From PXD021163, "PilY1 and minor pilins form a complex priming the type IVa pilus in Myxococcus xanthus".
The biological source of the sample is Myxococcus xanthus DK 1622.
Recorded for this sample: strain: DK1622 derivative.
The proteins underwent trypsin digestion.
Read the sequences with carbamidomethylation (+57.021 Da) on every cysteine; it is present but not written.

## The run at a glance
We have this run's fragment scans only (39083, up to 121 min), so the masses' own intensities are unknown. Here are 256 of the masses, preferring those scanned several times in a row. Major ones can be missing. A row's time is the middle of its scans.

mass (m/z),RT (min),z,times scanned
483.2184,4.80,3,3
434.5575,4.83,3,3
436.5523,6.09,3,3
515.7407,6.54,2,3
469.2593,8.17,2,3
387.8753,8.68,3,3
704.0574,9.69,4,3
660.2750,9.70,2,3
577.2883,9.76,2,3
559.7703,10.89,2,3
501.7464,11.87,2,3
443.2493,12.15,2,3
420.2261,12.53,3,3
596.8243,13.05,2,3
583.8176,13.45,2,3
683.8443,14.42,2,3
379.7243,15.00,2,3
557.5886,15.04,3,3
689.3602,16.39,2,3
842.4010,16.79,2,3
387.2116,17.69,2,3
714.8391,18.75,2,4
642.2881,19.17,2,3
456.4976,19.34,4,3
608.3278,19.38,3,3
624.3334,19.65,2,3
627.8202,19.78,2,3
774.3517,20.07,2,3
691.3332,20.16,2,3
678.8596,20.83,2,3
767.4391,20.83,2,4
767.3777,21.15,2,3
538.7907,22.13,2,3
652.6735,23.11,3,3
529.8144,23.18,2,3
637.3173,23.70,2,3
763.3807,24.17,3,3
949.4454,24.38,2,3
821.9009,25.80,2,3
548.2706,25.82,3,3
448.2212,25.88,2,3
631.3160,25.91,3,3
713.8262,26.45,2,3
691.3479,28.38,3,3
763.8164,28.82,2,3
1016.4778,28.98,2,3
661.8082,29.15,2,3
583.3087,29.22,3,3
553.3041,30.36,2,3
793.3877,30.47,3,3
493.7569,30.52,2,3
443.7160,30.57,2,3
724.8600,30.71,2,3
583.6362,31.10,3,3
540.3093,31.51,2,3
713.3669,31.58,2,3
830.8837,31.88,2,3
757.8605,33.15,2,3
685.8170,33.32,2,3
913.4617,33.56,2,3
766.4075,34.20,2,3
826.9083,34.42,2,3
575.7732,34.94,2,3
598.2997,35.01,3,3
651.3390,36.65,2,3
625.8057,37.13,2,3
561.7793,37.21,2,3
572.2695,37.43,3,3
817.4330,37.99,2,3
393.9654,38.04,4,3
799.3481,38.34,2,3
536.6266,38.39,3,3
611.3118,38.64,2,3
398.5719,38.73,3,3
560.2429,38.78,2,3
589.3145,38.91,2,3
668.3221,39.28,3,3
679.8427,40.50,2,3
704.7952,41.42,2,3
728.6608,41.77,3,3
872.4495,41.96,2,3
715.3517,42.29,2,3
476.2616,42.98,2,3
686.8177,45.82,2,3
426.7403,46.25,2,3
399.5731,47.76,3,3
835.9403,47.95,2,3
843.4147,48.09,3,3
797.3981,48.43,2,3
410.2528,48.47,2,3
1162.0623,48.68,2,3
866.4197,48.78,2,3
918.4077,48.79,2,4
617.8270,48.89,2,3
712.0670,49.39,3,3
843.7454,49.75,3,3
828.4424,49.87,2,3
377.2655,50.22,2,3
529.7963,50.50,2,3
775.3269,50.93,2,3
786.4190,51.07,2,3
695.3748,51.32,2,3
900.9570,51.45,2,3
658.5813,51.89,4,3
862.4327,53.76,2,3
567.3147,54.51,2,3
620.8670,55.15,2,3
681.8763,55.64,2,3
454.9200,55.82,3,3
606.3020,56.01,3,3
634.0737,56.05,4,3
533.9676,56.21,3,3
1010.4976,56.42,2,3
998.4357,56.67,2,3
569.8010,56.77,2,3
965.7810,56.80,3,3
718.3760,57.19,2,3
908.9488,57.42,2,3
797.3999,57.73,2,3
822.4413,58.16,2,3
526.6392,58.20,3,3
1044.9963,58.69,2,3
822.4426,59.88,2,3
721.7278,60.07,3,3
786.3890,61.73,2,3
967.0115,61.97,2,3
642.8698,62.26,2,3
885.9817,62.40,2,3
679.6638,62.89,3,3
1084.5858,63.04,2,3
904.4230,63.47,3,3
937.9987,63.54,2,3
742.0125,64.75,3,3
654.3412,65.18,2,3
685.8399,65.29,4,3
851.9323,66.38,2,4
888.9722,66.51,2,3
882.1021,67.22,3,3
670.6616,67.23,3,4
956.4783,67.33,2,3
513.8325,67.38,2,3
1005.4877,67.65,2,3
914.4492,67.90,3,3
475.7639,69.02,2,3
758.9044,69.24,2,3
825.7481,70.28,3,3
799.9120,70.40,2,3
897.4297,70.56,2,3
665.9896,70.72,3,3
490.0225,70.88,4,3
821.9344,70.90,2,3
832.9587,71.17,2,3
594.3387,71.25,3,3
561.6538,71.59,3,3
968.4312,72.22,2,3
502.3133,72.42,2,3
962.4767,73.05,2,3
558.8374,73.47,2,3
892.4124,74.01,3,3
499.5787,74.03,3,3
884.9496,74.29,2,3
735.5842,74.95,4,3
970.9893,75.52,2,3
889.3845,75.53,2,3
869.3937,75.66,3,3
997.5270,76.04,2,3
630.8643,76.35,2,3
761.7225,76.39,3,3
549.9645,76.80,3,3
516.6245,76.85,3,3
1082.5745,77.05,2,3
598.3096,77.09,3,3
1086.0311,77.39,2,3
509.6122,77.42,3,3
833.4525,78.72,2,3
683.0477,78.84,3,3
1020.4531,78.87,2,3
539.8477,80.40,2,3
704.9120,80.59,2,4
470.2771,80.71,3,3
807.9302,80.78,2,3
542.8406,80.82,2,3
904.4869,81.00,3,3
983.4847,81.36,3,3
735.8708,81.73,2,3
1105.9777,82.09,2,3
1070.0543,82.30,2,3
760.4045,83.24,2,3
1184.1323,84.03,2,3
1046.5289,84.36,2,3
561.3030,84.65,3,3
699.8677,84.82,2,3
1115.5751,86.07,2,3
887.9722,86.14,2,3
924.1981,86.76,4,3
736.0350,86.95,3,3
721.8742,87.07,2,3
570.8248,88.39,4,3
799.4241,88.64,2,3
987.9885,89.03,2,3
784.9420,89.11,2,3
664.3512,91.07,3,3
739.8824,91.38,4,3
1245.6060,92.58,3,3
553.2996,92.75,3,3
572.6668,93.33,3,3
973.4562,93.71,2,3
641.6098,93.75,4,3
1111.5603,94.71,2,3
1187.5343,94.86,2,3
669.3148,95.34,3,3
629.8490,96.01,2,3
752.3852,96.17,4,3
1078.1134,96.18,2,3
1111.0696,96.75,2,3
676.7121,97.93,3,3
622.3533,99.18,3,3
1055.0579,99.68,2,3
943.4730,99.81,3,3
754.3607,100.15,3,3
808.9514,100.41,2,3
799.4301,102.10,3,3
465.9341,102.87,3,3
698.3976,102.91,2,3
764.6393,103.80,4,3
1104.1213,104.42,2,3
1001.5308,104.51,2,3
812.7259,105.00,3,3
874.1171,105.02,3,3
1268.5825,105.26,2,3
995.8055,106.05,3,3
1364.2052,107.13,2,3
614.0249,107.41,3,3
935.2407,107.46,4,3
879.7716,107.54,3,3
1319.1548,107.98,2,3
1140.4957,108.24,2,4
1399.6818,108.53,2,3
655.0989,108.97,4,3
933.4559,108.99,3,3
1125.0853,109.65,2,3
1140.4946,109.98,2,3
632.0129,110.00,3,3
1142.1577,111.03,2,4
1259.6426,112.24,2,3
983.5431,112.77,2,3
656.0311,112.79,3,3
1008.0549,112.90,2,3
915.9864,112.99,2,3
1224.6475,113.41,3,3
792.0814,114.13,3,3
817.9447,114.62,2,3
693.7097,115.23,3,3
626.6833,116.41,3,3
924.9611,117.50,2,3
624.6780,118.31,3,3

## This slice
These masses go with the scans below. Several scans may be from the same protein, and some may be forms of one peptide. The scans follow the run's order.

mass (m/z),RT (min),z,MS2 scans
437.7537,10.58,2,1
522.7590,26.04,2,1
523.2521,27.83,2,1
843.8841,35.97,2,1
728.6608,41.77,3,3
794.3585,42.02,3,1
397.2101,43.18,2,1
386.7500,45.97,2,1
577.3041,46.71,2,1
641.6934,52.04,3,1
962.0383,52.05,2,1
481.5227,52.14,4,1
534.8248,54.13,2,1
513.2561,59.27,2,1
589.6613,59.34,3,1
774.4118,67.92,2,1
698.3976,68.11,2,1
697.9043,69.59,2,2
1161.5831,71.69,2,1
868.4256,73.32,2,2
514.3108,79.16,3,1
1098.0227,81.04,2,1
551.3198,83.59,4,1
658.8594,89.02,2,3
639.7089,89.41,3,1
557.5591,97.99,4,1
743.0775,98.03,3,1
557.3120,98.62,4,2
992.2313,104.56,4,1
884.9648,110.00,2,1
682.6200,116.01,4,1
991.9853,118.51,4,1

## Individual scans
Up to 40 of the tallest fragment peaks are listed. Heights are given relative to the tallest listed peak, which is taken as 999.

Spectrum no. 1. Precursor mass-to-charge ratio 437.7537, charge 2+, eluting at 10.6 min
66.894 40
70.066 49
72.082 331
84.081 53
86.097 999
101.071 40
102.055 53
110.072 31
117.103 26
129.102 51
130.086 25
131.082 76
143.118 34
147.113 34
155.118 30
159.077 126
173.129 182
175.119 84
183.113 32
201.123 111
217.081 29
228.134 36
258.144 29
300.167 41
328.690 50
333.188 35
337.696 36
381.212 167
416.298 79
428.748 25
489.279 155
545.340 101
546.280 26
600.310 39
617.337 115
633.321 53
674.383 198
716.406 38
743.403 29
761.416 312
Proposed peptides:
1. LSEELRK - 0.99
Peak annotations: [(84.081, "immonium K-NH3"), (86.097, "immonium L/I"), (102.055, "immonium E"), (129.102, "y1-H2O"), (130.086, "y1-NH3"), (147.113, "y1"), (173.129, "a2"), (183.113, "b2-H2O"), (201.123, "b2"), (217.081, "SE internal"), (328.690, "y5-H2O(2+)"), (337.696, "y5(2+)"), (381.212, "y6(2+)"), (416.298, "y3"), (428.748, "parent-H2O(2+)"), (545.340, "y4"), (674.383, "y5"), (743.403, "y6-H2O"), (761.416, "y6")]

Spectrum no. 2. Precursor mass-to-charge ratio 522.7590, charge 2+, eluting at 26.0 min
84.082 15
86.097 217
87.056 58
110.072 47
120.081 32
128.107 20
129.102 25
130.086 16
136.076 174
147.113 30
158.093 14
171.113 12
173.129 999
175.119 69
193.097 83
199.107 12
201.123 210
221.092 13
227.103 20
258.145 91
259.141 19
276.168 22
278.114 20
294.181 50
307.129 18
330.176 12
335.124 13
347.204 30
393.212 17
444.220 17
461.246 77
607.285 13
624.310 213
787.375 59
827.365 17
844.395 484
Proposed peptides:
1. SLGYYNATR - 0.99
Peak annotations: [(86.097, "immonium L/I"), (87.056, "immonium N"), (136.076, "immonium Y"), (158.093, "y1-NH3"), (171.113, "LG internal"), (173.129, "a2"), (175.119, "y1"), (193.097, "GY-CO internal"), (201.123, "b2"), (221.092, "GY internal"), (258.145, "b3"), (259.141, "y2-NH3"), (276.168, "y2"), (278.114, "YN internal"), (330.176, "y3-NH3"), (347.204, "y3"), (444.220, "y4-NH3"), (461.246, "y4"), (607.285, "y5-NH3"), (624.310, "y5"), (787.375, "y6"), (827.365, "y7-NH3"), (844.395, "y7")]

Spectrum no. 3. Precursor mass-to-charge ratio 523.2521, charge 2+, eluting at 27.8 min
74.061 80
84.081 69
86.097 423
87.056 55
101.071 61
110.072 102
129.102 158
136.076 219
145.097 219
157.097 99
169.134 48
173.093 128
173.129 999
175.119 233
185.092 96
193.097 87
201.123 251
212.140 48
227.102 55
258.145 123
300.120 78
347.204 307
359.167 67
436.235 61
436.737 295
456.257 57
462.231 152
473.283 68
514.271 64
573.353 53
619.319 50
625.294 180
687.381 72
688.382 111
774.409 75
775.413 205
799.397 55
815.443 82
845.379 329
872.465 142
Against scan 2, the neutral mass is about 0.99 Da heavier. Shared peaks include scan 2's b2, b3, y1 and y3. Moved by the same mass: scan 2's y4 to 462.231, y5 to 625.294, y7 to 845.379.
Proposed peptides:
1. SLGYYN[+0.9840]ATR - 0.99
Peak annotations: [(74.061, "immonium T"), (86.097, "immonium L/I"), (136.076, "immonium Y"), (145.097, "AT-CO internal"), (173.093, "AT internal"), (173.129, "a2"), (175.119, "y1"), (201.123, "b2"), (258.145, "b3"), (347.204, "y3"), (462.231, "y4"), (625.294, "y5"), (845.379, "y7")]

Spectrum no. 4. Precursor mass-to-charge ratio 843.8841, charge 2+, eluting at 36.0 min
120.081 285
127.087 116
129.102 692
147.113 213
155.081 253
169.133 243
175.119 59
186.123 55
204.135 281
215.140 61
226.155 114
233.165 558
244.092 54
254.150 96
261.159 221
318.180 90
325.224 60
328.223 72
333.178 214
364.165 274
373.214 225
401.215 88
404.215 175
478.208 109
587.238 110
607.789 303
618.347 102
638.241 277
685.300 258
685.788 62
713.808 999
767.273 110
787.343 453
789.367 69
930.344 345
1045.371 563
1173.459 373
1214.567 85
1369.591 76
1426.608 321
Proposed peptides:
1. IFGPVKDYECNCGK - 0.99
Peak annotations: [(120.081, "immonium F"), (127.087, "GP-CO internal"), (129.102, "y1-H2O"), (147.113, "y1"), (155.081, "GP internal"), (186.123, "y2-H2O"), (204.135, "y2"), (233.165, "a2"), (254.150, "GPV internal"), (261.159, "b2"), (318.180, "b3"), (325.224, "PVK internal"), (364.165, "y3"), (401.215, "FGPV internal"), (478.208, "y4"), (587.238, "y9(2+)"), (638.241, "y5"), (685.300, "y11(2+)"), (713.808, "y12(2+)"), (767.273, "y6"), (787.343, "y13(2+)"), (930.344, "y7"), (1045.371, "y8"), (1173.459, "y9"), (1369.591, "y11"), (1426.608, "y12")]

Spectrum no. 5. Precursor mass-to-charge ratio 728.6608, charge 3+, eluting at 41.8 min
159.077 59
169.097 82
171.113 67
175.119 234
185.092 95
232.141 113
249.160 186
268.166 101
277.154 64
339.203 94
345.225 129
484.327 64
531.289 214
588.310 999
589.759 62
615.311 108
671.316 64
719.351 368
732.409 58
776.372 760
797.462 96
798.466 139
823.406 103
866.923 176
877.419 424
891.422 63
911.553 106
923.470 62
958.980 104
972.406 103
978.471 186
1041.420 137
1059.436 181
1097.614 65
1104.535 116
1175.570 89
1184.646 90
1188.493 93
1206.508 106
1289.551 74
Proposed peptides:
1. LYQEHGEDSFTTGMGGEAVR - 0.99
Peak annotations: [(159.077, "TG internal"), (171.113, "AV internal"), (175.119, "y1"), (249.160, "a2"), (277.154, "b2"), (345.225, "y3"), (531.289, "y5"), (588.310, "y6"), (671.316, "b5"), (719.351, "y7"), (776.372, "y8"), (877.419, "y9"), (972.406, "b8"), (978.471, "y10"), (1041.420, "b9-H2O"), (1059.436, "b9"), (1188.493, "b10-H2O"), (1206.508, "b10"), (1289.551, "b11-H2O")]

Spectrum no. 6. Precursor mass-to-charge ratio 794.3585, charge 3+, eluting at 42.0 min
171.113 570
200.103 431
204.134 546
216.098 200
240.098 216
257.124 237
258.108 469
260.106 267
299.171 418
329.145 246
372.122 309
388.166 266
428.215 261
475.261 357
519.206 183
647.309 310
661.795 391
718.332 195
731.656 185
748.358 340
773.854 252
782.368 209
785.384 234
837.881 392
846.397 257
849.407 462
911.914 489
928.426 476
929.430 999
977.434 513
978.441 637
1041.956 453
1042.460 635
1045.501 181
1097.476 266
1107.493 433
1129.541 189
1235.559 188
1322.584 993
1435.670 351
Proposed peptides:
1. VAQEMMQQISQEETTGDRDGK - 0.90
Peak annotations: [(171.113, "b2"), (200.103, "AQ internal"), (204.134, "y2"), (216.098, "SQ internal"), (240.098, "QE-H2O internal"), (257.124, "QQ internal"), (258.108, "QE internal"), (260.106, "MQ internal"), (299.171, "b3"), (329.145, "AQE internal"), (388.166, "MQQ internal"), (428.215, "b4"), (475.261, "y4"), (519.206, "MMQQ internal"), (647.309, "y6"), (661.795, "y12(2+)"), (718.332, "y13(2+)"), (748.358, "y7"), (773.854, "y14-NH3(2+)"), (782.368, "y14(2+)"), (837.881, "y15-NH3(2+)"), (846.397, "y15(2+)"), (849.407, "y8"), (911.914, "y16(2+)"), (977.434, "y17(2+)"), (978.441, "y9"), (1041.956, "y18(2+)"), (1042.460, "b9-NH3"), (1097.476, "y19-NH3(2+)"), (1107.493, "y10"), (1235.559, "y11"), (1322.584, "y12"), (1435.670, "y13")]

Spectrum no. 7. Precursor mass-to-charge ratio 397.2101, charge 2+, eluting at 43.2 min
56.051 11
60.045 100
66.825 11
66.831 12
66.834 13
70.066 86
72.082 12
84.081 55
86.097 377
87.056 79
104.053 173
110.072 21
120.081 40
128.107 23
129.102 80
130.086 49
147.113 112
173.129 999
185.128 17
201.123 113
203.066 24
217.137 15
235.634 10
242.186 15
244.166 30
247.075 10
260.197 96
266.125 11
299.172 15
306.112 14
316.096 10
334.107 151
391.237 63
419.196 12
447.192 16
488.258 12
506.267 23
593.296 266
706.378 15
Proposed peptides:
1. SLSDMLK - 0.99
Peak annotations: [(60.045, "a1"), (84.081, "immonium K-NH3"), (86.097, "immonium L/I"), (104.053, "immonium M"), (129.102, "y1-H2O"), (130.086, "y1-NH3"), (147.113, "y1"), (173.129, "a2"), (201.123, "b2"), (203.066, "SD internal"), (242.186, "y2-H2O"), (247.075, "DM internal"), (260.197, "y2"), (316.096, "SDM-H2O internal"), (334.107, "SDM internal"), (391.237, "y3"), (447.192, "LSDM internal"), (488.258, "y4-H2O"), (506.267, "y4"), (593.296, "y5"), (706.378, "y6")]

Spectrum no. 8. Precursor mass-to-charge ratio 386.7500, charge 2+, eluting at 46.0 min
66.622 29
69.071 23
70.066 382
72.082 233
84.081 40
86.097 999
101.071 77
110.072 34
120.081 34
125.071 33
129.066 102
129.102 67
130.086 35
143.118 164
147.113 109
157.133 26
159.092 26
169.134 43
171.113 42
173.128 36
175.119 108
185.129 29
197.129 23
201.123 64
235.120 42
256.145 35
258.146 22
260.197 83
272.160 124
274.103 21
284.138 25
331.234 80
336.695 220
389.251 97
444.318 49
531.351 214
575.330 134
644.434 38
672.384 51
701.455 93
Proposed peptides:
1. AGISIALK - 0.99
Peak annotations: [(84.081, "immonium K-NH3"), (86.097, "immonium L/I"), (101.071, "a2"), (129.066, "b2"), (129.102, "y1-H2O"), (130.086, "y1-NH3"), (143.118, "GI-CO internal"), (147.113, "y1"), (157.133, "IA-CO internal"), (171.113, "GI internal"), (173.128, "IS-CO internal"), (185.129, "IA internal"), (201.123, "IS internal"), (258.146, "GIS internal"), (260.197, "y2"), (272.160, "SIA internal"), (331.234, "y3"), (444.318, "y4"), (531.351, "y5"), (644.434, "y6"), (701.455, "y7")]

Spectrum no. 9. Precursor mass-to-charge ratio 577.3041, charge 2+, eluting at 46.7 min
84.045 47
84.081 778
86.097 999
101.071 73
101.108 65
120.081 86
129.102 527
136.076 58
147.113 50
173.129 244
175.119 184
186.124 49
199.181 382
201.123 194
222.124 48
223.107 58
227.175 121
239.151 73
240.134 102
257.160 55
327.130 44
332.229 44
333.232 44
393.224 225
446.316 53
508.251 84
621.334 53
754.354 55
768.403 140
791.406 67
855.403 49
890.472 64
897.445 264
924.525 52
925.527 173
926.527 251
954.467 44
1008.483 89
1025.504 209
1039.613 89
Proposed peptides:
1. KQEFLDFAR - 0.99
Peak annotations: [(84.045, "immonium E-H2O"), (84.081, "immonium K-NH3"), (86.097, "immonium L/I"), (101.071, "immonium Q"), (101.108, "a1"), (120.081, "immonium F"), (175.119, "y1"), (239.151, "b2-H2O"), (240.134, "b2-NH3"), (257.160, "b2"), (393.224, "y3"), (508.251, "y4"), (621.334, "y5"), (768.403, "y6"), (897.445, "y7"), (1008.483, "y8-NH3"), (1025.504, "y8")]

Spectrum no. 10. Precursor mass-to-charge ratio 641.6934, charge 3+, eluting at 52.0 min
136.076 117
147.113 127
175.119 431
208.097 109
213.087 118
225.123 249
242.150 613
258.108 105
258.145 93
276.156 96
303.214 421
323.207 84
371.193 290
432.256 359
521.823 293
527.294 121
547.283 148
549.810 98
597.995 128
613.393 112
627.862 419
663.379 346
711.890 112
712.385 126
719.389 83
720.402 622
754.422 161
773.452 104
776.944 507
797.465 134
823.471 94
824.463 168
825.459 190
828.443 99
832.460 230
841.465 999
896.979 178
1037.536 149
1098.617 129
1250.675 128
Proposed peptides: unknown

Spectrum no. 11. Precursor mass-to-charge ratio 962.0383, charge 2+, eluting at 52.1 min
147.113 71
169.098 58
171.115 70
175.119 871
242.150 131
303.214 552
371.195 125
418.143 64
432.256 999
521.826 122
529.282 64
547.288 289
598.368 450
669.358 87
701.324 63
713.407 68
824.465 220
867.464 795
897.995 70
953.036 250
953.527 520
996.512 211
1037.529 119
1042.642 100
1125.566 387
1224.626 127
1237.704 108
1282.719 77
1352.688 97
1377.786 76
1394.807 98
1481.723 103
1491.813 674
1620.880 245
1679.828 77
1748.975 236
Proposed peptides:
1. LQELNAPDIIIRN[+0.9840]EKR - 0.90
Peak annotations: [(169.098, "AP internal"), (175.119, "y1"), (242.150, "b2"), (303.214, "y2"), (371.195, "b3"), (432.256, "y3"), (521.826, "y8(2+)"), (529.282, "y4-H2O"), (547.288, "y4"), (669.358, "b6"), (953.036, "parent-H2O(2+)"), (953.527, "parent-NH3(2+)"), (1042.642, "y8"), (1237.704, "y10-NH3"), (1491.813, "b13"), (1620.880, "b14"), (1748.975, "b15")]

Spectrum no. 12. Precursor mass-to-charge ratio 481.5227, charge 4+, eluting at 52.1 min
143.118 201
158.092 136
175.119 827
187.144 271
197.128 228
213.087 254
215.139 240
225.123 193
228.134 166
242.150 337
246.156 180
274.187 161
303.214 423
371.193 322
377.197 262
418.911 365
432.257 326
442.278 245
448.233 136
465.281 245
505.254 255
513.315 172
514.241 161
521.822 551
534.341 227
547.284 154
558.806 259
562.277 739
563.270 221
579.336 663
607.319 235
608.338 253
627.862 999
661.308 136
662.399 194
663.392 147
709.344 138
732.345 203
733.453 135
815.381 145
The same neutral mass as scan 11, at another charge and at about the same time. Shared peaks include that scan's b2, b3, y1, y2, y3, y4 and y8(2+).
Proposed peptides:
1. LQELNAPDIIIRN[+0.9840]EKR - 0.98
Peak annotations: [(158.092, "y1-NH3"), (175.119, "y1"), (213.087, "PD internal"), (225.123, "b2-NH3"), (228.134, "LN internal"), (242.150, "b2"), (303.214, "y2"), (371.193, "b3"), (418.911, "y10(3+)"), (432.257, "y3"), (465.281, "y7(2+)"), (521.822, "y8(2+)"), (547.284, "y4"), (579.336, "y9(2+)"), (627.862, "y10(2+)")]

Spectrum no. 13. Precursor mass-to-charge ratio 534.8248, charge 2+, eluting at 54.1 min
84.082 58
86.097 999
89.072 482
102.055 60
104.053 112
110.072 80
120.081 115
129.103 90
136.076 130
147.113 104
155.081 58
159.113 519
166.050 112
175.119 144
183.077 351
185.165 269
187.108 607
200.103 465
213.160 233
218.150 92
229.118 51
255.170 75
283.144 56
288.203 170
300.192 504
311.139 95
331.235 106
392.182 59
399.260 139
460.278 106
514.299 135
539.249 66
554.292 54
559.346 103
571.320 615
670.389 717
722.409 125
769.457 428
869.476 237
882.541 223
Proposed peptides:
1. SVIVVGPELR - 0.99
Peak annotations: [(86.097, "immonium L/I"), (102.055, "immonium E"), (155.081, "GP internal"), (159.113, "a2"), (175.119, "y1"), (185.165, "VI-CO internal"), (187.108, "b2"), (213.160, "VI internal"), (288.203, "y2"), (300.192, "b3"), (399.260, "b4"), (514.299, "y4"), (554.292, "y5-NH3"), (571.320, "y5"), (670.389, "y6"), (769.457, "y7"), (882.541, "y8")]
Likely co-fragmented peptide: AQFYVELAK, charge 2, m/z 534.79; its peaks: y1 147.113, b2 200.103, y2 218.150, y3 331.235, y4 460.278, y5 559.346, y6 722.409, y7 869.476

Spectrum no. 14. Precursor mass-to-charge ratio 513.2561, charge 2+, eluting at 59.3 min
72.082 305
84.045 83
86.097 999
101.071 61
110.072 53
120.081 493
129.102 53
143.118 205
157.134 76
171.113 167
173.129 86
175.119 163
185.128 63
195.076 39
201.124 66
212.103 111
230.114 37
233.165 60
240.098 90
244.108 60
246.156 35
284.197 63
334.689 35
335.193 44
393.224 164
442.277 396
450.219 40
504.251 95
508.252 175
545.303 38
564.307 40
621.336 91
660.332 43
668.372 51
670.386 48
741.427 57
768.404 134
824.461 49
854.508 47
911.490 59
Against scan 9, this peptide measures about 128.10 Da lighter. Recurring here: that scan's y1, y3, y4, y5 and y6.
Proposed peptides:
1. QEFLDFAR - 0.99
Peak annotations: [(84.045, "immonium E-H2O"), (86.097, "immonium L/I"), (101.071, "a1"), (120.081, "immonium F"), (175.119, "y1"), (230.114, "a2"), (240.098, "b2-H2O"), (246.156, "y2"), (393.224, "y3"), (504.251, "parent-H2O(2+)"), (508.252, "y4"), (621.336, "y5"), (768.404, "y6")]

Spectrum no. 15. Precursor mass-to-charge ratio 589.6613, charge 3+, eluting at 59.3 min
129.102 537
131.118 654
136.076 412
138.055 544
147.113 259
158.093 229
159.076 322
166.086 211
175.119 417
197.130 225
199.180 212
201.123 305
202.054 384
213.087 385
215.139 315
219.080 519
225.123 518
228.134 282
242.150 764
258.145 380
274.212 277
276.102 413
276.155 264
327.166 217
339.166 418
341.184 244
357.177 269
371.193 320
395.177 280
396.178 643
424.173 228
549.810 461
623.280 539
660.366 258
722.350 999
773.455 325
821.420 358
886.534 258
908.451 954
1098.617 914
Against scan 12, the neutral mass is about 156.10 Da lighter. Shared peaks include scan 12's b2 and b3. Shifted by that mass, divided by the ion's charge: scan 12's y2 to 147.113 (y1 here), y3 to 276.155 (y2 here), y10(2+) to 549.810 (y9(2+) here).
Proposed peptides:
1. LQELNAPDIIIRN[+0.9840]EK - 0.98
Peak annotations: [(129.102, "y1-H2O"), (147.113, "y1"), (225.123, "b2-NH3"), (242.150, "b2"), (258.145, "y2-H2O"), (276.155, "y2"), (339.166, "ELN-H2O internal"), (357.177, "ELN internal"), (371.193, "b3"), (549.810, "y9(2+)"), (660.366, "y5"), (773.455, "y6"), (886.534, "y7"), (1098.617, "y9")]

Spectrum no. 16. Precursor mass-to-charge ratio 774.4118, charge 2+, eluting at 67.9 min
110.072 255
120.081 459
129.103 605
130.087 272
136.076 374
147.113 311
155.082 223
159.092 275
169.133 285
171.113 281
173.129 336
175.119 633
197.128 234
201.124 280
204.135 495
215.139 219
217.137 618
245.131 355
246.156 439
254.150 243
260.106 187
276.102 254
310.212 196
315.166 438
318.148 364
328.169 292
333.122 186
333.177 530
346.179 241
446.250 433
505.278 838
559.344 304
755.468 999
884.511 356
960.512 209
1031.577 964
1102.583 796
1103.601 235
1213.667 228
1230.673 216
Proposed peptides:
1. LGM[+15.9949]QAFEPVLIEGK - 0.99
Peak annotations: [(120.081, "immonium F"), (129.103, "y1-H2O"), (130.087, "y1-NH3"), (147.113, "y1"), (169.133, "PV-CO internal"), (171.113, "b2"), (197.128, "PV internal"), (204.135, "y2"), (254.150, "b3-CH4SO"), (276.102, "M[+15.9949]Q internal"), (310.212, "PVL internal"), (315.166, "y3-H2O"), (318.148, "b3"), (333.122, "GM[+15.9949]Q internal"), (333.177, "y3"), (559.344, "y5"), (755.468, "y7"), (884.511, "y8"), (1031.577, "y9"), (1230.673, "y11")]

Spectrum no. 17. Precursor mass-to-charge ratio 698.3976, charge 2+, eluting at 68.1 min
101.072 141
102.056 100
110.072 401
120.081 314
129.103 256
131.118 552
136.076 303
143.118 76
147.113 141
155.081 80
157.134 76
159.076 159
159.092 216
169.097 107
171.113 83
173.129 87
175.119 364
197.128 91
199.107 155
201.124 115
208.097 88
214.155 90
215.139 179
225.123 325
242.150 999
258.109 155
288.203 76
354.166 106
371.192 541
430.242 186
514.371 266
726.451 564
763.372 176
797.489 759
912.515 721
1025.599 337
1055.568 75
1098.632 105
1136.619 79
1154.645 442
Relative to scan 12, this peptide measures about 527.28 Da lighter. The peaks in common include that scan's b2, b3 and y1.
Proposed peptides:
1. LQELN[+0.9840]APDIIIR - 0.99
Peak annotations: [(101.072, "immonium Q"), (102.056, "immonium E"), (169.097, "AP internal"), (175.119, "y1"), (214.155, "a2"), (225.123, "b2-NH3"), (242.150, "b2"), (258.109, "QE internal"), (288.203, "y2"), (354.166, "b3-NH3"), (371.192, "b3"), (514.371, "y4"), (726.451, "y6"), (797.489, "y7"), (912.515, "y8"), (1025.599, "y9"), (1154.645, "y10")]

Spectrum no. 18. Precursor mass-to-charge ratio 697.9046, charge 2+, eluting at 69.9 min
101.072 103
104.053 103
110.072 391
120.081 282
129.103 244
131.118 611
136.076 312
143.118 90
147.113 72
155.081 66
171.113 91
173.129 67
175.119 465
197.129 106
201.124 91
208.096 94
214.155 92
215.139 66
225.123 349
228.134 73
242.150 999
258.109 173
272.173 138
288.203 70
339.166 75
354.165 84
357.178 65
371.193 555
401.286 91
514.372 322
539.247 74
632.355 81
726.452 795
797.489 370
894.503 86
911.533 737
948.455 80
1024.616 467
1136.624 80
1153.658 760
Against scan 17, this peptide measures about 0.99 Da lighter. Recurring here: scan 17's b2, b3, y1, y2, y4, y6 and y7. Shifted by that mass: that scan's y8 to 911.533, y9 to 1024.616, y10 to 1153.658.
Proposed peptides:
1. LQELNAPDIIIR - 0.99
Peak annotations: [(101.072, "immonium Q"), (175.119, "y1"), (214.155, "a2"), (225.123, "b2-NH3"), (228.134, "LN internal"), (242.150, "b2"), (258.109, "QE internal"), (288.203, "y2"), (339.166, "ELN-H2O internal"), (354.165, "b3-NH3"), (357.178, "ELN internal"), (371.193, "b3"), (401.286, "y3"), (514.372, "y4"), (632.355, "y11-H2O(2+)"), (726.452, "y6"), (797.489, "y7"), (894.503, "y8-NH3"), (911.533, "y8"), (1024.616, "y9"), (1136.624, "y10-NH3"), (1153.658, "y10")]

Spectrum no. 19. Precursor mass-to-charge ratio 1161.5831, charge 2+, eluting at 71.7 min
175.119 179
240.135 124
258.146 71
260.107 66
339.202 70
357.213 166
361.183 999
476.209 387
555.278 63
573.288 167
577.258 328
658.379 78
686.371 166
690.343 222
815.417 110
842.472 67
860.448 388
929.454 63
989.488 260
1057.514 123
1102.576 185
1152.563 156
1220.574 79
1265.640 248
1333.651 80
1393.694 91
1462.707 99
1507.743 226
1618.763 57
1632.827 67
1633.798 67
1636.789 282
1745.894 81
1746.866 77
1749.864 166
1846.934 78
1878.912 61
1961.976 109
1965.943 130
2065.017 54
Proposed peptides:
1. KEVSEIENQYLEGLITDGER - 0.99
Peak annotations: [(175.119, "y1"), (240.135, "b2-H2O"), (258.146, "b2"), (339.202, "b3-H2O"), (357.213, "b3"), (361.183, "y3"), (476.209, "y4"), (555.278, "b5-H2O"), (573.288, "b5"), (577.258, "y5"), (658.379, "a6"), (686.371, "b6"), (690.343, "y6"), (815.417, "b7"), (860.448, "y8"), (929.454, "b8"), (989.488, "y9"), (1057.514, "b9"), (1102.576, "y10"), (1152.563, "parent-H2O(2+)"), (1220.574, "b10"), (1265.640, "y11"), (1333.651, "b11"), (1393.694, "y12"), (1462.707, "b12"), (1507.743, "y13"), (1618.763, "y14-H2O"), (1632.827, "b14"), (1636.789, "y14"), (1745.894, "b15"), (1749.864, "y15"), (1846.934, "b16"), (1878.912, "y16"), (1961.976, "b17"), (1965.943, "y17"), (2065.017, "y18")]

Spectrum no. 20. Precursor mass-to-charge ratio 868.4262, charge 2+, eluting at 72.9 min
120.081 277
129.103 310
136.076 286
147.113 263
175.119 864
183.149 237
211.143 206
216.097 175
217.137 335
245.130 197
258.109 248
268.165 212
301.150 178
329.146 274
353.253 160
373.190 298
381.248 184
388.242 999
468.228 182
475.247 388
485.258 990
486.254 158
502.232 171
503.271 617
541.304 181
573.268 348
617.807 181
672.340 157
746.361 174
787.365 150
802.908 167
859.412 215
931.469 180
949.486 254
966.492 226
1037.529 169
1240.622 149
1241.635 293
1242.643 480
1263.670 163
Proposed peptides:
1. MLQEAVDALFDN[+0.9840]GRR - 0.99
Peak annotations: [(120.081, "immonium F"), (175.119, "y1"), (217.137, "a2"), (245.130, "b2"), (258.109, "QE internal"), (329.146, "QEA internal"), (373.190, "b3"), (388.242, "y3"), (475.247, "y8(2+)"), (485.258, "y4-H2O"), (502.232, "b4"), (503.271, "y4"), (573.268, "b5"), (617.807, "y11(2+)"), (672.340, "b6"), (746.361, "y13(2+)"), (787.365, "b7"), (802.908, "y14(2+)"), (859.412, "parent-H2O(2+)"), (931.469, "y8-H2O"), (949.486, "y8")]

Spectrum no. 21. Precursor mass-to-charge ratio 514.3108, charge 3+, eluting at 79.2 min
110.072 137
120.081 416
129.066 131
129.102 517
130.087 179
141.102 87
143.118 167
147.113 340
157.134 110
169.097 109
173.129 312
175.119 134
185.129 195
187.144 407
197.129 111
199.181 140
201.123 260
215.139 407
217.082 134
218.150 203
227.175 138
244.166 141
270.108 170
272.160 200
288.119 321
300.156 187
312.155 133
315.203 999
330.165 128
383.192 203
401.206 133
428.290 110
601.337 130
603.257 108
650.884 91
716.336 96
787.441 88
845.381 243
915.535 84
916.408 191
Proposed peptides:
1. AGISIALKDMIIPAK - 0.99
Peak annotations: [(129.066, "b2"), (129.102, "y1-H2O"), (130.087, "y1-NH3"), (147.113, "y1"), (201.123, "y2-NH3"), (218.150, "y2"), (272.160, "SIA internal"), (315.203, "y3"), (428.290, "y4"), (787.441, "y7"), (915.535, "y8")]

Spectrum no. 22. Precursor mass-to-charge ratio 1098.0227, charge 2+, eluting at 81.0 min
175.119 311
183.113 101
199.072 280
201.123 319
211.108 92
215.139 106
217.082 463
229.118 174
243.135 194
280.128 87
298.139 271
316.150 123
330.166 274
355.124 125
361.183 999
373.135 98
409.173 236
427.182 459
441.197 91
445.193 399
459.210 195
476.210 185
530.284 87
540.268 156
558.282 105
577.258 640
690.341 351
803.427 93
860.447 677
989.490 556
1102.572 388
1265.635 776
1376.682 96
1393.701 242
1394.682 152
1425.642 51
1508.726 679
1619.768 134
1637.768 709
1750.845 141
Relative to scan 19, the neutral mass is about 127.12 Da lighter. Recurring here: scan 19's y4, y5, y6, y8, y9, y10, y11 and y12.
Proposed peptides:
1. EVSEIEN[+0.9840]QYLEGLITDGER - 0.90
2. EVSEIENQ[+0.9840]YLEGLITDGER - 0.05
Peak annotations (best match): [(175.119, "y1"), (199.072, "SE-H2O internal"), (201.123, "a2"), (211.108, "b2-H2O"), (215.139, "IT internal"), (217.082, "SE internal"), (229.118, "b2"), (243.135, "EI internal"), (298.139, "b3-H2O"), (316.150, "b3"), (330.166, "SEI internal"), (355.124, "EN[+0.9840]Q-H2O internal"), (361.183, "y3"), (373.135, "EN[+0.9840]Q internal"), (427.182, "b4-H2O"), (445.193, "b4"), (459.210, "SEIE internal"), (476.210, "y4"), (530.284, "a5"), (540.268, "b5-H2O"), (558.282, "b5"), (577.258, "y5"), (690.341, "y6"), (803.427, "y7"), (860.447, "y8"), (989.490, "y9"), (1102.572, "y10"), (1265.635, "y11"), (1376.682, "y12-NH3"), (1393.701, "y12"), (1508.726, "y13"), (1619.768, "y14-H2O"), (1637.768, "y14"), (1750.845, "y15")]

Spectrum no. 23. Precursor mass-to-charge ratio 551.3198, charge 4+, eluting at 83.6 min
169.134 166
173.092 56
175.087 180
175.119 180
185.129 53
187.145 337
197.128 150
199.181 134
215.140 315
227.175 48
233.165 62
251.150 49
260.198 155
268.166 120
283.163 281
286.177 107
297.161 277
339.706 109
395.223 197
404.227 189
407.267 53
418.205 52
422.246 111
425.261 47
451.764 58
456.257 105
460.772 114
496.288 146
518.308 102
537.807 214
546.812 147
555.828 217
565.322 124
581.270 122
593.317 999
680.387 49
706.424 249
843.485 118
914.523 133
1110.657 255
Proposed peptides:
1. ERLGHITLATPVAHIWFLK - 0.99
Peak annotations: [(169.134, "PV-CO internal"), (173.092, "AT internal"), (185.129, "LA internal"), (187.145, "IT-CO internal"), (197.128, "PV internal"), (215.140, "IT internal"), (251.150, "HI internal"), (260.198, "y2"), (268.166, "PVA internal"), (286.177, "TLA internal"), (297.161, "b5(2+)"), (395.223, "b7-H2O(2+)"), (404.227, "b7(2+)"), (407.267, "y3"), (422.246, "y6(2+)"), (451.764, "b8-H2O(2+)"), (456.257, "b4"), (460.772, "b8(2+)"), (496.288, "b9(2+)"), (518.308, "PVAHI internal"), (537.807, "b10-H2O(2+)"), (546.812, "b10(2+)"), (555.828, "y9(2+)"), (565.322, "a5"), (593.317, "b5"), (680.387, "b13(2+)"), (706.424, "y5"), (843.485, "y6"), (914.523, "y7"), (1110.657, "y9")]

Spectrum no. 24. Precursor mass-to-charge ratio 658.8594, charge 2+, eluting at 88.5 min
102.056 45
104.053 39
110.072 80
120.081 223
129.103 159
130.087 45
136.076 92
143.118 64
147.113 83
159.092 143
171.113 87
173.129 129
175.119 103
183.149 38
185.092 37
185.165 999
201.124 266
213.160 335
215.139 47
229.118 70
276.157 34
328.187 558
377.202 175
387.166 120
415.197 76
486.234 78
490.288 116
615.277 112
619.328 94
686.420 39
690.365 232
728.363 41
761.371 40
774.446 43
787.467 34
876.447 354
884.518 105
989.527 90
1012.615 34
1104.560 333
Proposed peptides:
1. VIDIWAEITEK - 0.99
Peak annotations: [(102.056, "immonium E"), (129.103, "y1-H2O"), (130.087, "y1-NH3"), (147.113, "y1"), (159.092, "immonium W"), (185.165, "a2"), (201.124, "ID-CO internal"), (213.160, "b2"), (215.139, "IT internal"), (229.118, "ID internal"), (276.157, "y2"), (328.187, "b3"), (377.202, "y3"), (387.166, "WAE internal"), (415.197, "DIW internal"), (486.234, "DIWA internal"), (490.288, "y4"), (619.328, "y5"), (690.365, "y6"), (876.447, "y7"), (989.527, "y8"), (1104.560, "y9")]
Likely co-fragmented peptide: KSLAFGLGLSDPTDLAIVR, charge 3, m/z 658.37; its peaks: y1 175.119, y6 686.420, b8 774.446, y7 787.467, y8 884.518

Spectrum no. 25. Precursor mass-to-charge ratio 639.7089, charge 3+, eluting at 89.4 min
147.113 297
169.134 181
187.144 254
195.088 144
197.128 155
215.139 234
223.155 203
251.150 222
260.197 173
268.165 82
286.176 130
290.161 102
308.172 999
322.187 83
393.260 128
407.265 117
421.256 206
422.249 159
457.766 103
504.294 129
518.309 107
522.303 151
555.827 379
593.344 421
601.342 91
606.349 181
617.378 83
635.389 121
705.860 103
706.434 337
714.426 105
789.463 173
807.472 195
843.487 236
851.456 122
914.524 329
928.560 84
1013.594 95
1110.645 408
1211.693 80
Compared with scan 23, the neutral mass is about 285.15 Da lighter. Shared peaks include that scan's y2, y3, y6, y6(2+), y7, y9 and y9(2+). Moved by the same mass: scan 23's b5 to 308.172 (b3 here).
Proposed peptides:
1. LGHITLATPVAHIWFLK - 0.99
Peak annotations: [(147.113, "y1"), (169.134, "PV-CO internal"), (187.144, "IT-CO internal"), (195.088, "GH internal"), (197.128, "PV internal"), (215.139, "IT internal"), (223.155, "HI-CO internal"), (251.150, "HI internal"), (260.197, "y2"), (268.165, "PVA internal"), (286.176, "TLA internal"), (290.161, "b3-H2O"), (308.172, "b3"), (322.187, "AHI internal"), (393.260, "a4"), (407.265, "y3"), (421.256, "b4"), (422.249, "y6(2+)"), (457.766, "y7(2+)"), (504.294, "b5-H2O"), (518.309, "PVAHI internal"), (522.303, "b5"), (555.827, "y9(2+)"), (593.344, "y4"), (606.349, "b12(2+)"), (617.378, "b6-H2O"), (635.389, "b6"), (789.463, "b8-H2O"), (807.472, "b8"), (843.487, "y6"), (914.524, "y7"), (1013.594, "y8"), (1110.645, "y9"), (1211.693, "b12")]

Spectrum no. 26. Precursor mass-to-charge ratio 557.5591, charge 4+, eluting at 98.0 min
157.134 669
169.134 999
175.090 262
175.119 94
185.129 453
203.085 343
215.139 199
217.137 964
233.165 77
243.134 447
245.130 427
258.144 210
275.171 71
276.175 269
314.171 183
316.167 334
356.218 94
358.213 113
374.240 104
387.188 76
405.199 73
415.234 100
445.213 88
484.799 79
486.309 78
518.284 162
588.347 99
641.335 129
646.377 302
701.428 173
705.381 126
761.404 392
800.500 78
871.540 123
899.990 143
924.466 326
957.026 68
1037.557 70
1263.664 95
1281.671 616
Proposed peptides:
1. IMALELFKPFIYN[+0.9840]KLEEK - 0.99
Peak annotations: [(157.134, "AL-CO internal"), (175.090, "MA-CO internal"), (185.129, "AL internal"), (203.085, "MA internal"), (215.139, "LE-CO internal"), (217.137, "a2"), (243.134, "LE internal"), (245.130, "b2"), (258.144, "y2-H2O"), (314.171, "ALE internal"), (316.167, "b3"), (356.218, "LEL internal"), (358.213, "PFI internal"), (387.188, "y3-H2O"), (405.199, "y3"), (445.213, "MALE internal"), (486.309, "LFKP internal"), (518.284, "y4"), (641.335, "y10(2+)"), (646.377, "y5"), (705.381, "y11(2+)"), (761.404, "y6"), (899.990, "y14(2+)"), (924.466, "y7"), (1037.557, "y8"), (1263.664, "y10-H2O"), (1281.671, "y10")]

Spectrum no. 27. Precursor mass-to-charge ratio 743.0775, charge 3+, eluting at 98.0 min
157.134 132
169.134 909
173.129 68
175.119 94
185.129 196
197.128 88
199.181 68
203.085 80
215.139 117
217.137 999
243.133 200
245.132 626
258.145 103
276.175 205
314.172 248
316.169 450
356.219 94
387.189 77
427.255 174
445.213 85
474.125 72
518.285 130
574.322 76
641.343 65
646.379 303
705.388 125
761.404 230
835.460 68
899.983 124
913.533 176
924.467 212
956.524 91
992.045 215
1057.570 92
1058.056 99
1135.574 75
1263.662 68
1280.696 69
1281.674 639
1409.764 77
The same neutral mass as scan 26, in a different charge state and at about the same time. Shared peaks include that scan's y4, y5, y6, y7, y10, y10(2+), y11(2+) and y14(2+).
Proposed peptides:
1. IMALELFKPFIYN[+0.9840]KLEEK - 0.99
Peak annotations: [(157.134, "AL-CO internal"), (185.129, "AL internal"), (203.085, "MA internal"), (215.139, "LE-CO internal"), (217.137, "a2"), (243.133, "LE internal"), (245.132, "b2"), (258.145, "y2-H2O"), (314.172, "ALE internal"), (316.169, "b3"), (356.219, "LEL internal"), (387.189, "y3-H2O"), (427.255, "ALEL internal"), (445.213, "MALE internal"), (518.285, "y4"), (641.343, "y10(2+)"), (646.379, "y5"), (705.388, "y11(2+)"), (761.404, "y6"), (835.460, "y13(2+)"), (899.983, "y14(2+)"), (924.467, "y7"), (956.524, "y15(2+)"), (992.045, "y16(2+)"), (1057.570, "y17(2+)"), (1263.662, "y10-H2O"), (1281.674, "y10"), (1409.764, "y11")]

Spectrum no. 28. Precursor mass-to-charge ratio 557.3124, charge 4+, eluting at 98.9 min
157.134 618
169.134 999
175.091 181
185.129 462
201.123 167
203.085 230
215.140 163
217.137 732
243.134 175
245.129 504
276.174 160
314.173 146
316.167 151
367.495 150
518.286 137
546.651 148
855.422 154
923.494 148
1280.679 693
Relative to scan 26, the neutral mass is about 0.99 Da lighter. Shared peaks include that scan's b2, b3 and y4. Shifted by that mass: that scan's y10 to 1280.679.
Proposed peptides:
1. IMALELFKPFIYNKLEEK - 0.90
Peak annotations: [(217.137, "a2"), (245.129, "b2"), (316.167, "b3"), (518.286, "y4"), (1280.679, "y10")]

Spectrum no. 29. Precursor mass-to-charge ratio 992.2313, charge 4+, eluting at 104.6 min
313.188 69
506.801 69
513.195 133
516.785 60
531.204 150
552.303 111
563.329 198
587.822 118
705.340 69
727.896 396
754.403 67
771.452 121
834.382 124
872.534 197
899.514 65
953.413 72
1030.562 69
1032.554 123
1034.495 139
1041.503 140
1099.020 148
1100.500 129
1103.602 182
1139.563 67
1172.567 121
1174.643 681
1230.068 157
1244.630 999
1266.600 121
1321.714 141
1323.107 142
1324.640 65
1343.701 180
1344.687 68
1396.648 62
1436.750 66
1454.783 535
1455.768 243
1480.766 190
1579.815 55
Proposed peptides:
1. AIQLHPLVCAAFN[+0.9840]ADFDGDQMAVHVPLSIEAQMEAR - 0.95
Peak annotations: [(313.188, "b3"), (516.785, "b9(2+)"), (552.303, "b10(2+)"), (563.329, "b5"), (587.822, "b11(2+)"), (705.340, "y6"), (754.403, "b14(2+)"), (834.382, "y7"), (872.534, "b8"), (1032.554, "b9"), (1034.495, "y9"), (1041.503, "y19(2+)"), (1099.020, "y20(2+)"), (1103.602, "b10"), (1172.567, "y21(2+)"), (1174.643, "b11"), (1230.068, "y22(2+)"), (1244.630, "y11"), (1321.714, "b12"), (1323.107, "y24(2+)"), (1343.701, "y12"), (1396.648, "y25(2+)"), (1436.750, "b13"), (1480.766, "y13"), (1579.815, "y14")]

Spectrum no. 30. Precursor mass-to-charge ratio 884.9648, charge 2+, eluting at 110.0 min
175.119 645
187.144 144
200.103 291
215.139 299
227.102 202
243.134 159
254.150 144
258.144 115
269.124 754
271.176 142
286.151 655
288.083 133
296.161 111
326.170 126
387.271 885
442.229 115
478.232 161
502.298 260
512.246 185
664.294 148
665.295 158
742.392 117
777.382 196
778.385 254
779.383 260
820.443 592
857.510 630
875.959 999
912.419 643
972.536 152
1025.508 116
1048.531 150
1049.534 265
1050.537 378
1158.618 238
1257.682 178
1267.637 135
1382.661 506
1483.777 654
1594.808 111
Proposed peptides:
1. ERPEVWDILEDVIR - 0.99
Peak annotations: [(175.119, "y1"), (215.139, "LE-CO internal"), (227.102, "PE internal"), (243.134, "LE internal"), (269.124, "b2-NH3"), (271.176, "y2-NH3"), (286.151, "b2"), (326.170, "PEV internal"), (387.271, "y3"), (502.298, "y4"), (512.246, "b4"), (742.392, "y12(2+)"), (779.383, "b6-H2O"), (820.443, "y13(2+)"), (857.510, "y7"), (875.959, "parent-H2O(2+)"), (912.419, "b7"), (972.536, "y8"), (1025.508, "b8"), (1158.618, "y9"), (1257.682, "y10"), (1267.637, "b10"), (1382.661, "b11"), (1483.777, "y12"), (1594.808, "b13")]

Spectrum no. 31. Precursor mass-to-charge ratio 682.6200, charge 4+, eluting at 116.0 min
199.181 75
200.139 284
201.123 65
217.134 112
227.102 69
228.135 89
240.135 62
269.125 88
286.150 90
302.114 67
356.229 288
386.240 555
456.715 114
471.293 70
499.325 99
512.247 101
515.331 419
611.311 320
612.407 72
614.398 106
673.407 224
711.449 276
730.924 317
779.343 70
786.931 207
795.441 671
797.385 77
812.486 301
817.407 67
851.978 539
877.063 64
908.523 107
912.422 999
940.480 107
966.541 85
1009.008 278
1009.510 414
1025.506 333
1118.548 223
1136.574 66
Relative to scan 30, the neutral mass is about 958.54 Da heavier. The peaks in common include that scan's b2, b4, b7 and b8.
Proposed peptides:
1. ERPEVWDILEDVIREHPVLLNR - 0.99
Peak annotations: [(200.139, "LN-CO internal"), (227.102, "PE internal"), (228.135, "LN internal"), (269.125, "b2-NH3"), (286.150, "b2"), (302.114, "WD internal"), (356.229, "y6(2+)"), (456.715, "b7(2+)"), (512.247, "b4"), (515.331, "y4"), (611.311, "b5"), (614.398, "y5"), (673.407, "y11(2+)"), (711.449, "y6"), (730.924, "y12(2+)"), (786.931, "y13-NH3(2+)"), (795.441, "y13(2+)"), (797.385, "b6"), (851.978, "y14(2+)"), (908.523, "y15(2+)"), (912.422, "b7"), (940.480, "b15(2+)"), (1009.008, "b16(2+)"), (1009.510, "b16(2+)+i"), (1025.506, "b8")]
Likely co-fragmented peptide: EAGLVHEVVDSVEALLPAAK, charge 3, m/z 683.04; its peaks: y4 386.240, y5 499.325, y6 612.407, y8 812.486

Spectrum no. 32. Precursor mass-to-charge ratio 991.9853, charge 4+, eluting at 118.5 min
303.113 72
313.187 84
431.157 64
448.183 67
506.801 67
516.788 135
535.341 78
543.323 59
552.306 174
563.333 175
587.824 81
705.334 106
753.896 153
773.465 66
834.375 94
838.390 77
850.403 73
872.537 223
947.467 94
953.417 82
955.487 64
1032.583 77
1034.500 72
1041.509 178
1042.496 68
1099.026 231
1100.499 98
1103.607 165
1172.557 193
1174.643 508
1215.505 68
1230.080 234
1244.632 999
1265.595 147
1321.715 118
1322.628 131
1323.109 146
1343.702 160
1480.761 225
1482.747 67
Compared with scan 29, the neutral mass is about 0.98 Da lighter. Recurring here: that scan's y9, y11, y12, y13, y19(2+), y20(2+), y21(2+) and y22(2+). Shifted by that mass, divided by the ion's charge: that scan's b14(2+) to 753.896, y24(2+) to 1322.628.
Proposed peptides:
1. AIQLHPLVCAAFNADFDGDQMAVHVPLSIEAQMEAR - 0.99
Peak annotations: [(303.113, "CAA internal"), (313.187, "b3"), (448.183, "FNAD internal"), (516.788, "b9(2+)"), (552.306, "b10(2+)"), (563.333, "b5"), (587.824, "b11(2+)"), (705.334, "y6"), (753.896, "b14(2+)"), (773.465, "b7"), (834.375, "y7"), (872.537, "b8"), (947.467, "y8"), (955.487, "y17(2+)"), (1034.500, "y9"), (1041.509, "y19(2+)"), (1099.026, "y20(2+)"), (1103.607, "b10"), (1172.557, "y21(2+)"), (1174.643, "b11"), (1230.080, "y22(2+)"), (1244.632, "y11"), (1265.595, "y23(2+)"), (1321.715, "b12"), (1322.628, "y24(2+)"), (1343.702, "y12"), (1480.761, "y13")]

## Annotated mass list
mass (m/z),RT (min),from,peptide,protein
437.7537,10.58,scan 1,LSEELRK,rpoC
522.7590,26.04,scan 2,SLGYYNATR,rpoC
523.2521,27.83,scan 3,SLGYYN[+0.9840]ATR,rpoC
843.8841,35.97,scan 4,IFGPVKDYECNCGK,rpoC
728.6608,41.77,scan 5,LYQEHGEDSFTTGMGGEAVR,rpoC
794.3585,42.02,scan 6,VAQEMMQQISQEETTGDRDGK,rpoC
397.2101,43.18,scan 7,SLSDMLK,rpoC
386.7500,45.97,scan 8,AGISIALK,rpoC
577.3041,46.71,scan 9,KQEFLDFAR,rpoC
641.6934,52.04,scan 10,unknown,-
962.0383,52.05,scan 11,LQELNAPDIIIRN[+0.9840]EKR,rpoC
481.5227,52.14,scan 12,LQELNAPDIIIRN[+0.9840]EKR,rpoC
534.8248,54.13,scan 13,SVIVVGPELR,rpoC
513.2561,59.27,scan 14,QEFLDFAR,rpoC
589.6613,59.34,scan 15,LQELNAPDIIIRN[+0.9840]EK,rpoC
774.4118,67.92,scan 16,LGM[+15.9949]QAFEPVLIEGK,rpoC
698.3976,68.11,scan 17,LQELN[+0.9840]APDIIIR,rpoC
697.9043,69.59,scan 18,LQELNAPDIIIR,rpoC
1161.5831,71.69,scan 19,KEVSEIENQYLEGLITDGER,rpoC
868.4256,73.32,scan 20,MLQEAVDALFDN[+0.9840]GRR,rpoC
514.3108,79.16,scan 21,AGISIALKDMIIPAK,rpoC
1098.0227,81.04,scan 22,EVSEIEN[+0.9840]QYLEGLITDGER (site uncertain),rpoC
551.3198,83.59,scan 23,ERLGHITLATPVAHIWFLK,rpoC
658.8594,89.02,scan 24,VIDIWAEITEK,rpoC
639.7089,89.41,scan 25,LGHITLATPVAHIWFLK,rpoC
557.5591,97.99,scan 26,IMALELFKPFIYN[+0.9840]KLEEK,rpoC
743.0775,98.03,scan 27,IMALELFKPFIYN[+0.9840]KLEEK,rpoC
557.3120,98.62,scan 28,IMALELFKPFIYNKLEEK,rpoC
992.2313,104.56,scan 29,AIQLHPLVCAAFN[+0.9840]ADFDGDQMAVHVPLSIEAQMEAR,rpoC
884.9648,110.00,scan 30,ERPEVWDILEDVIR,rpoC
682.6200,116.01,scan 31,ERPEVWDILEDVIREHPVLLNR,rpoC
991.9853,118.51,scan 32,AIQLHPLVCAAFNADFDGDQMAVHVPLSIEAQMEAR,rpoC

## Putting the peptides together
- Scans 1, 2, 3, 4, 5, 6, 7, 8, 9, 11, 12, 13, 14, 15, 16, 17, 18, 19, 20, 21, 22, 23, 24, 25, 26, 27, 28, 29, 30, 31 and 32: 25 peptides of DNA-directed RNA polymerase subunit beta' (rpoC, Q1D7U2). These scans cover residues 61-74, 100-118, 168-187, 198-204, 283-313, 327-333, 354-363, 372-389, 405-426, 433-482, 614-666 and 670-701 of its 1403 residues.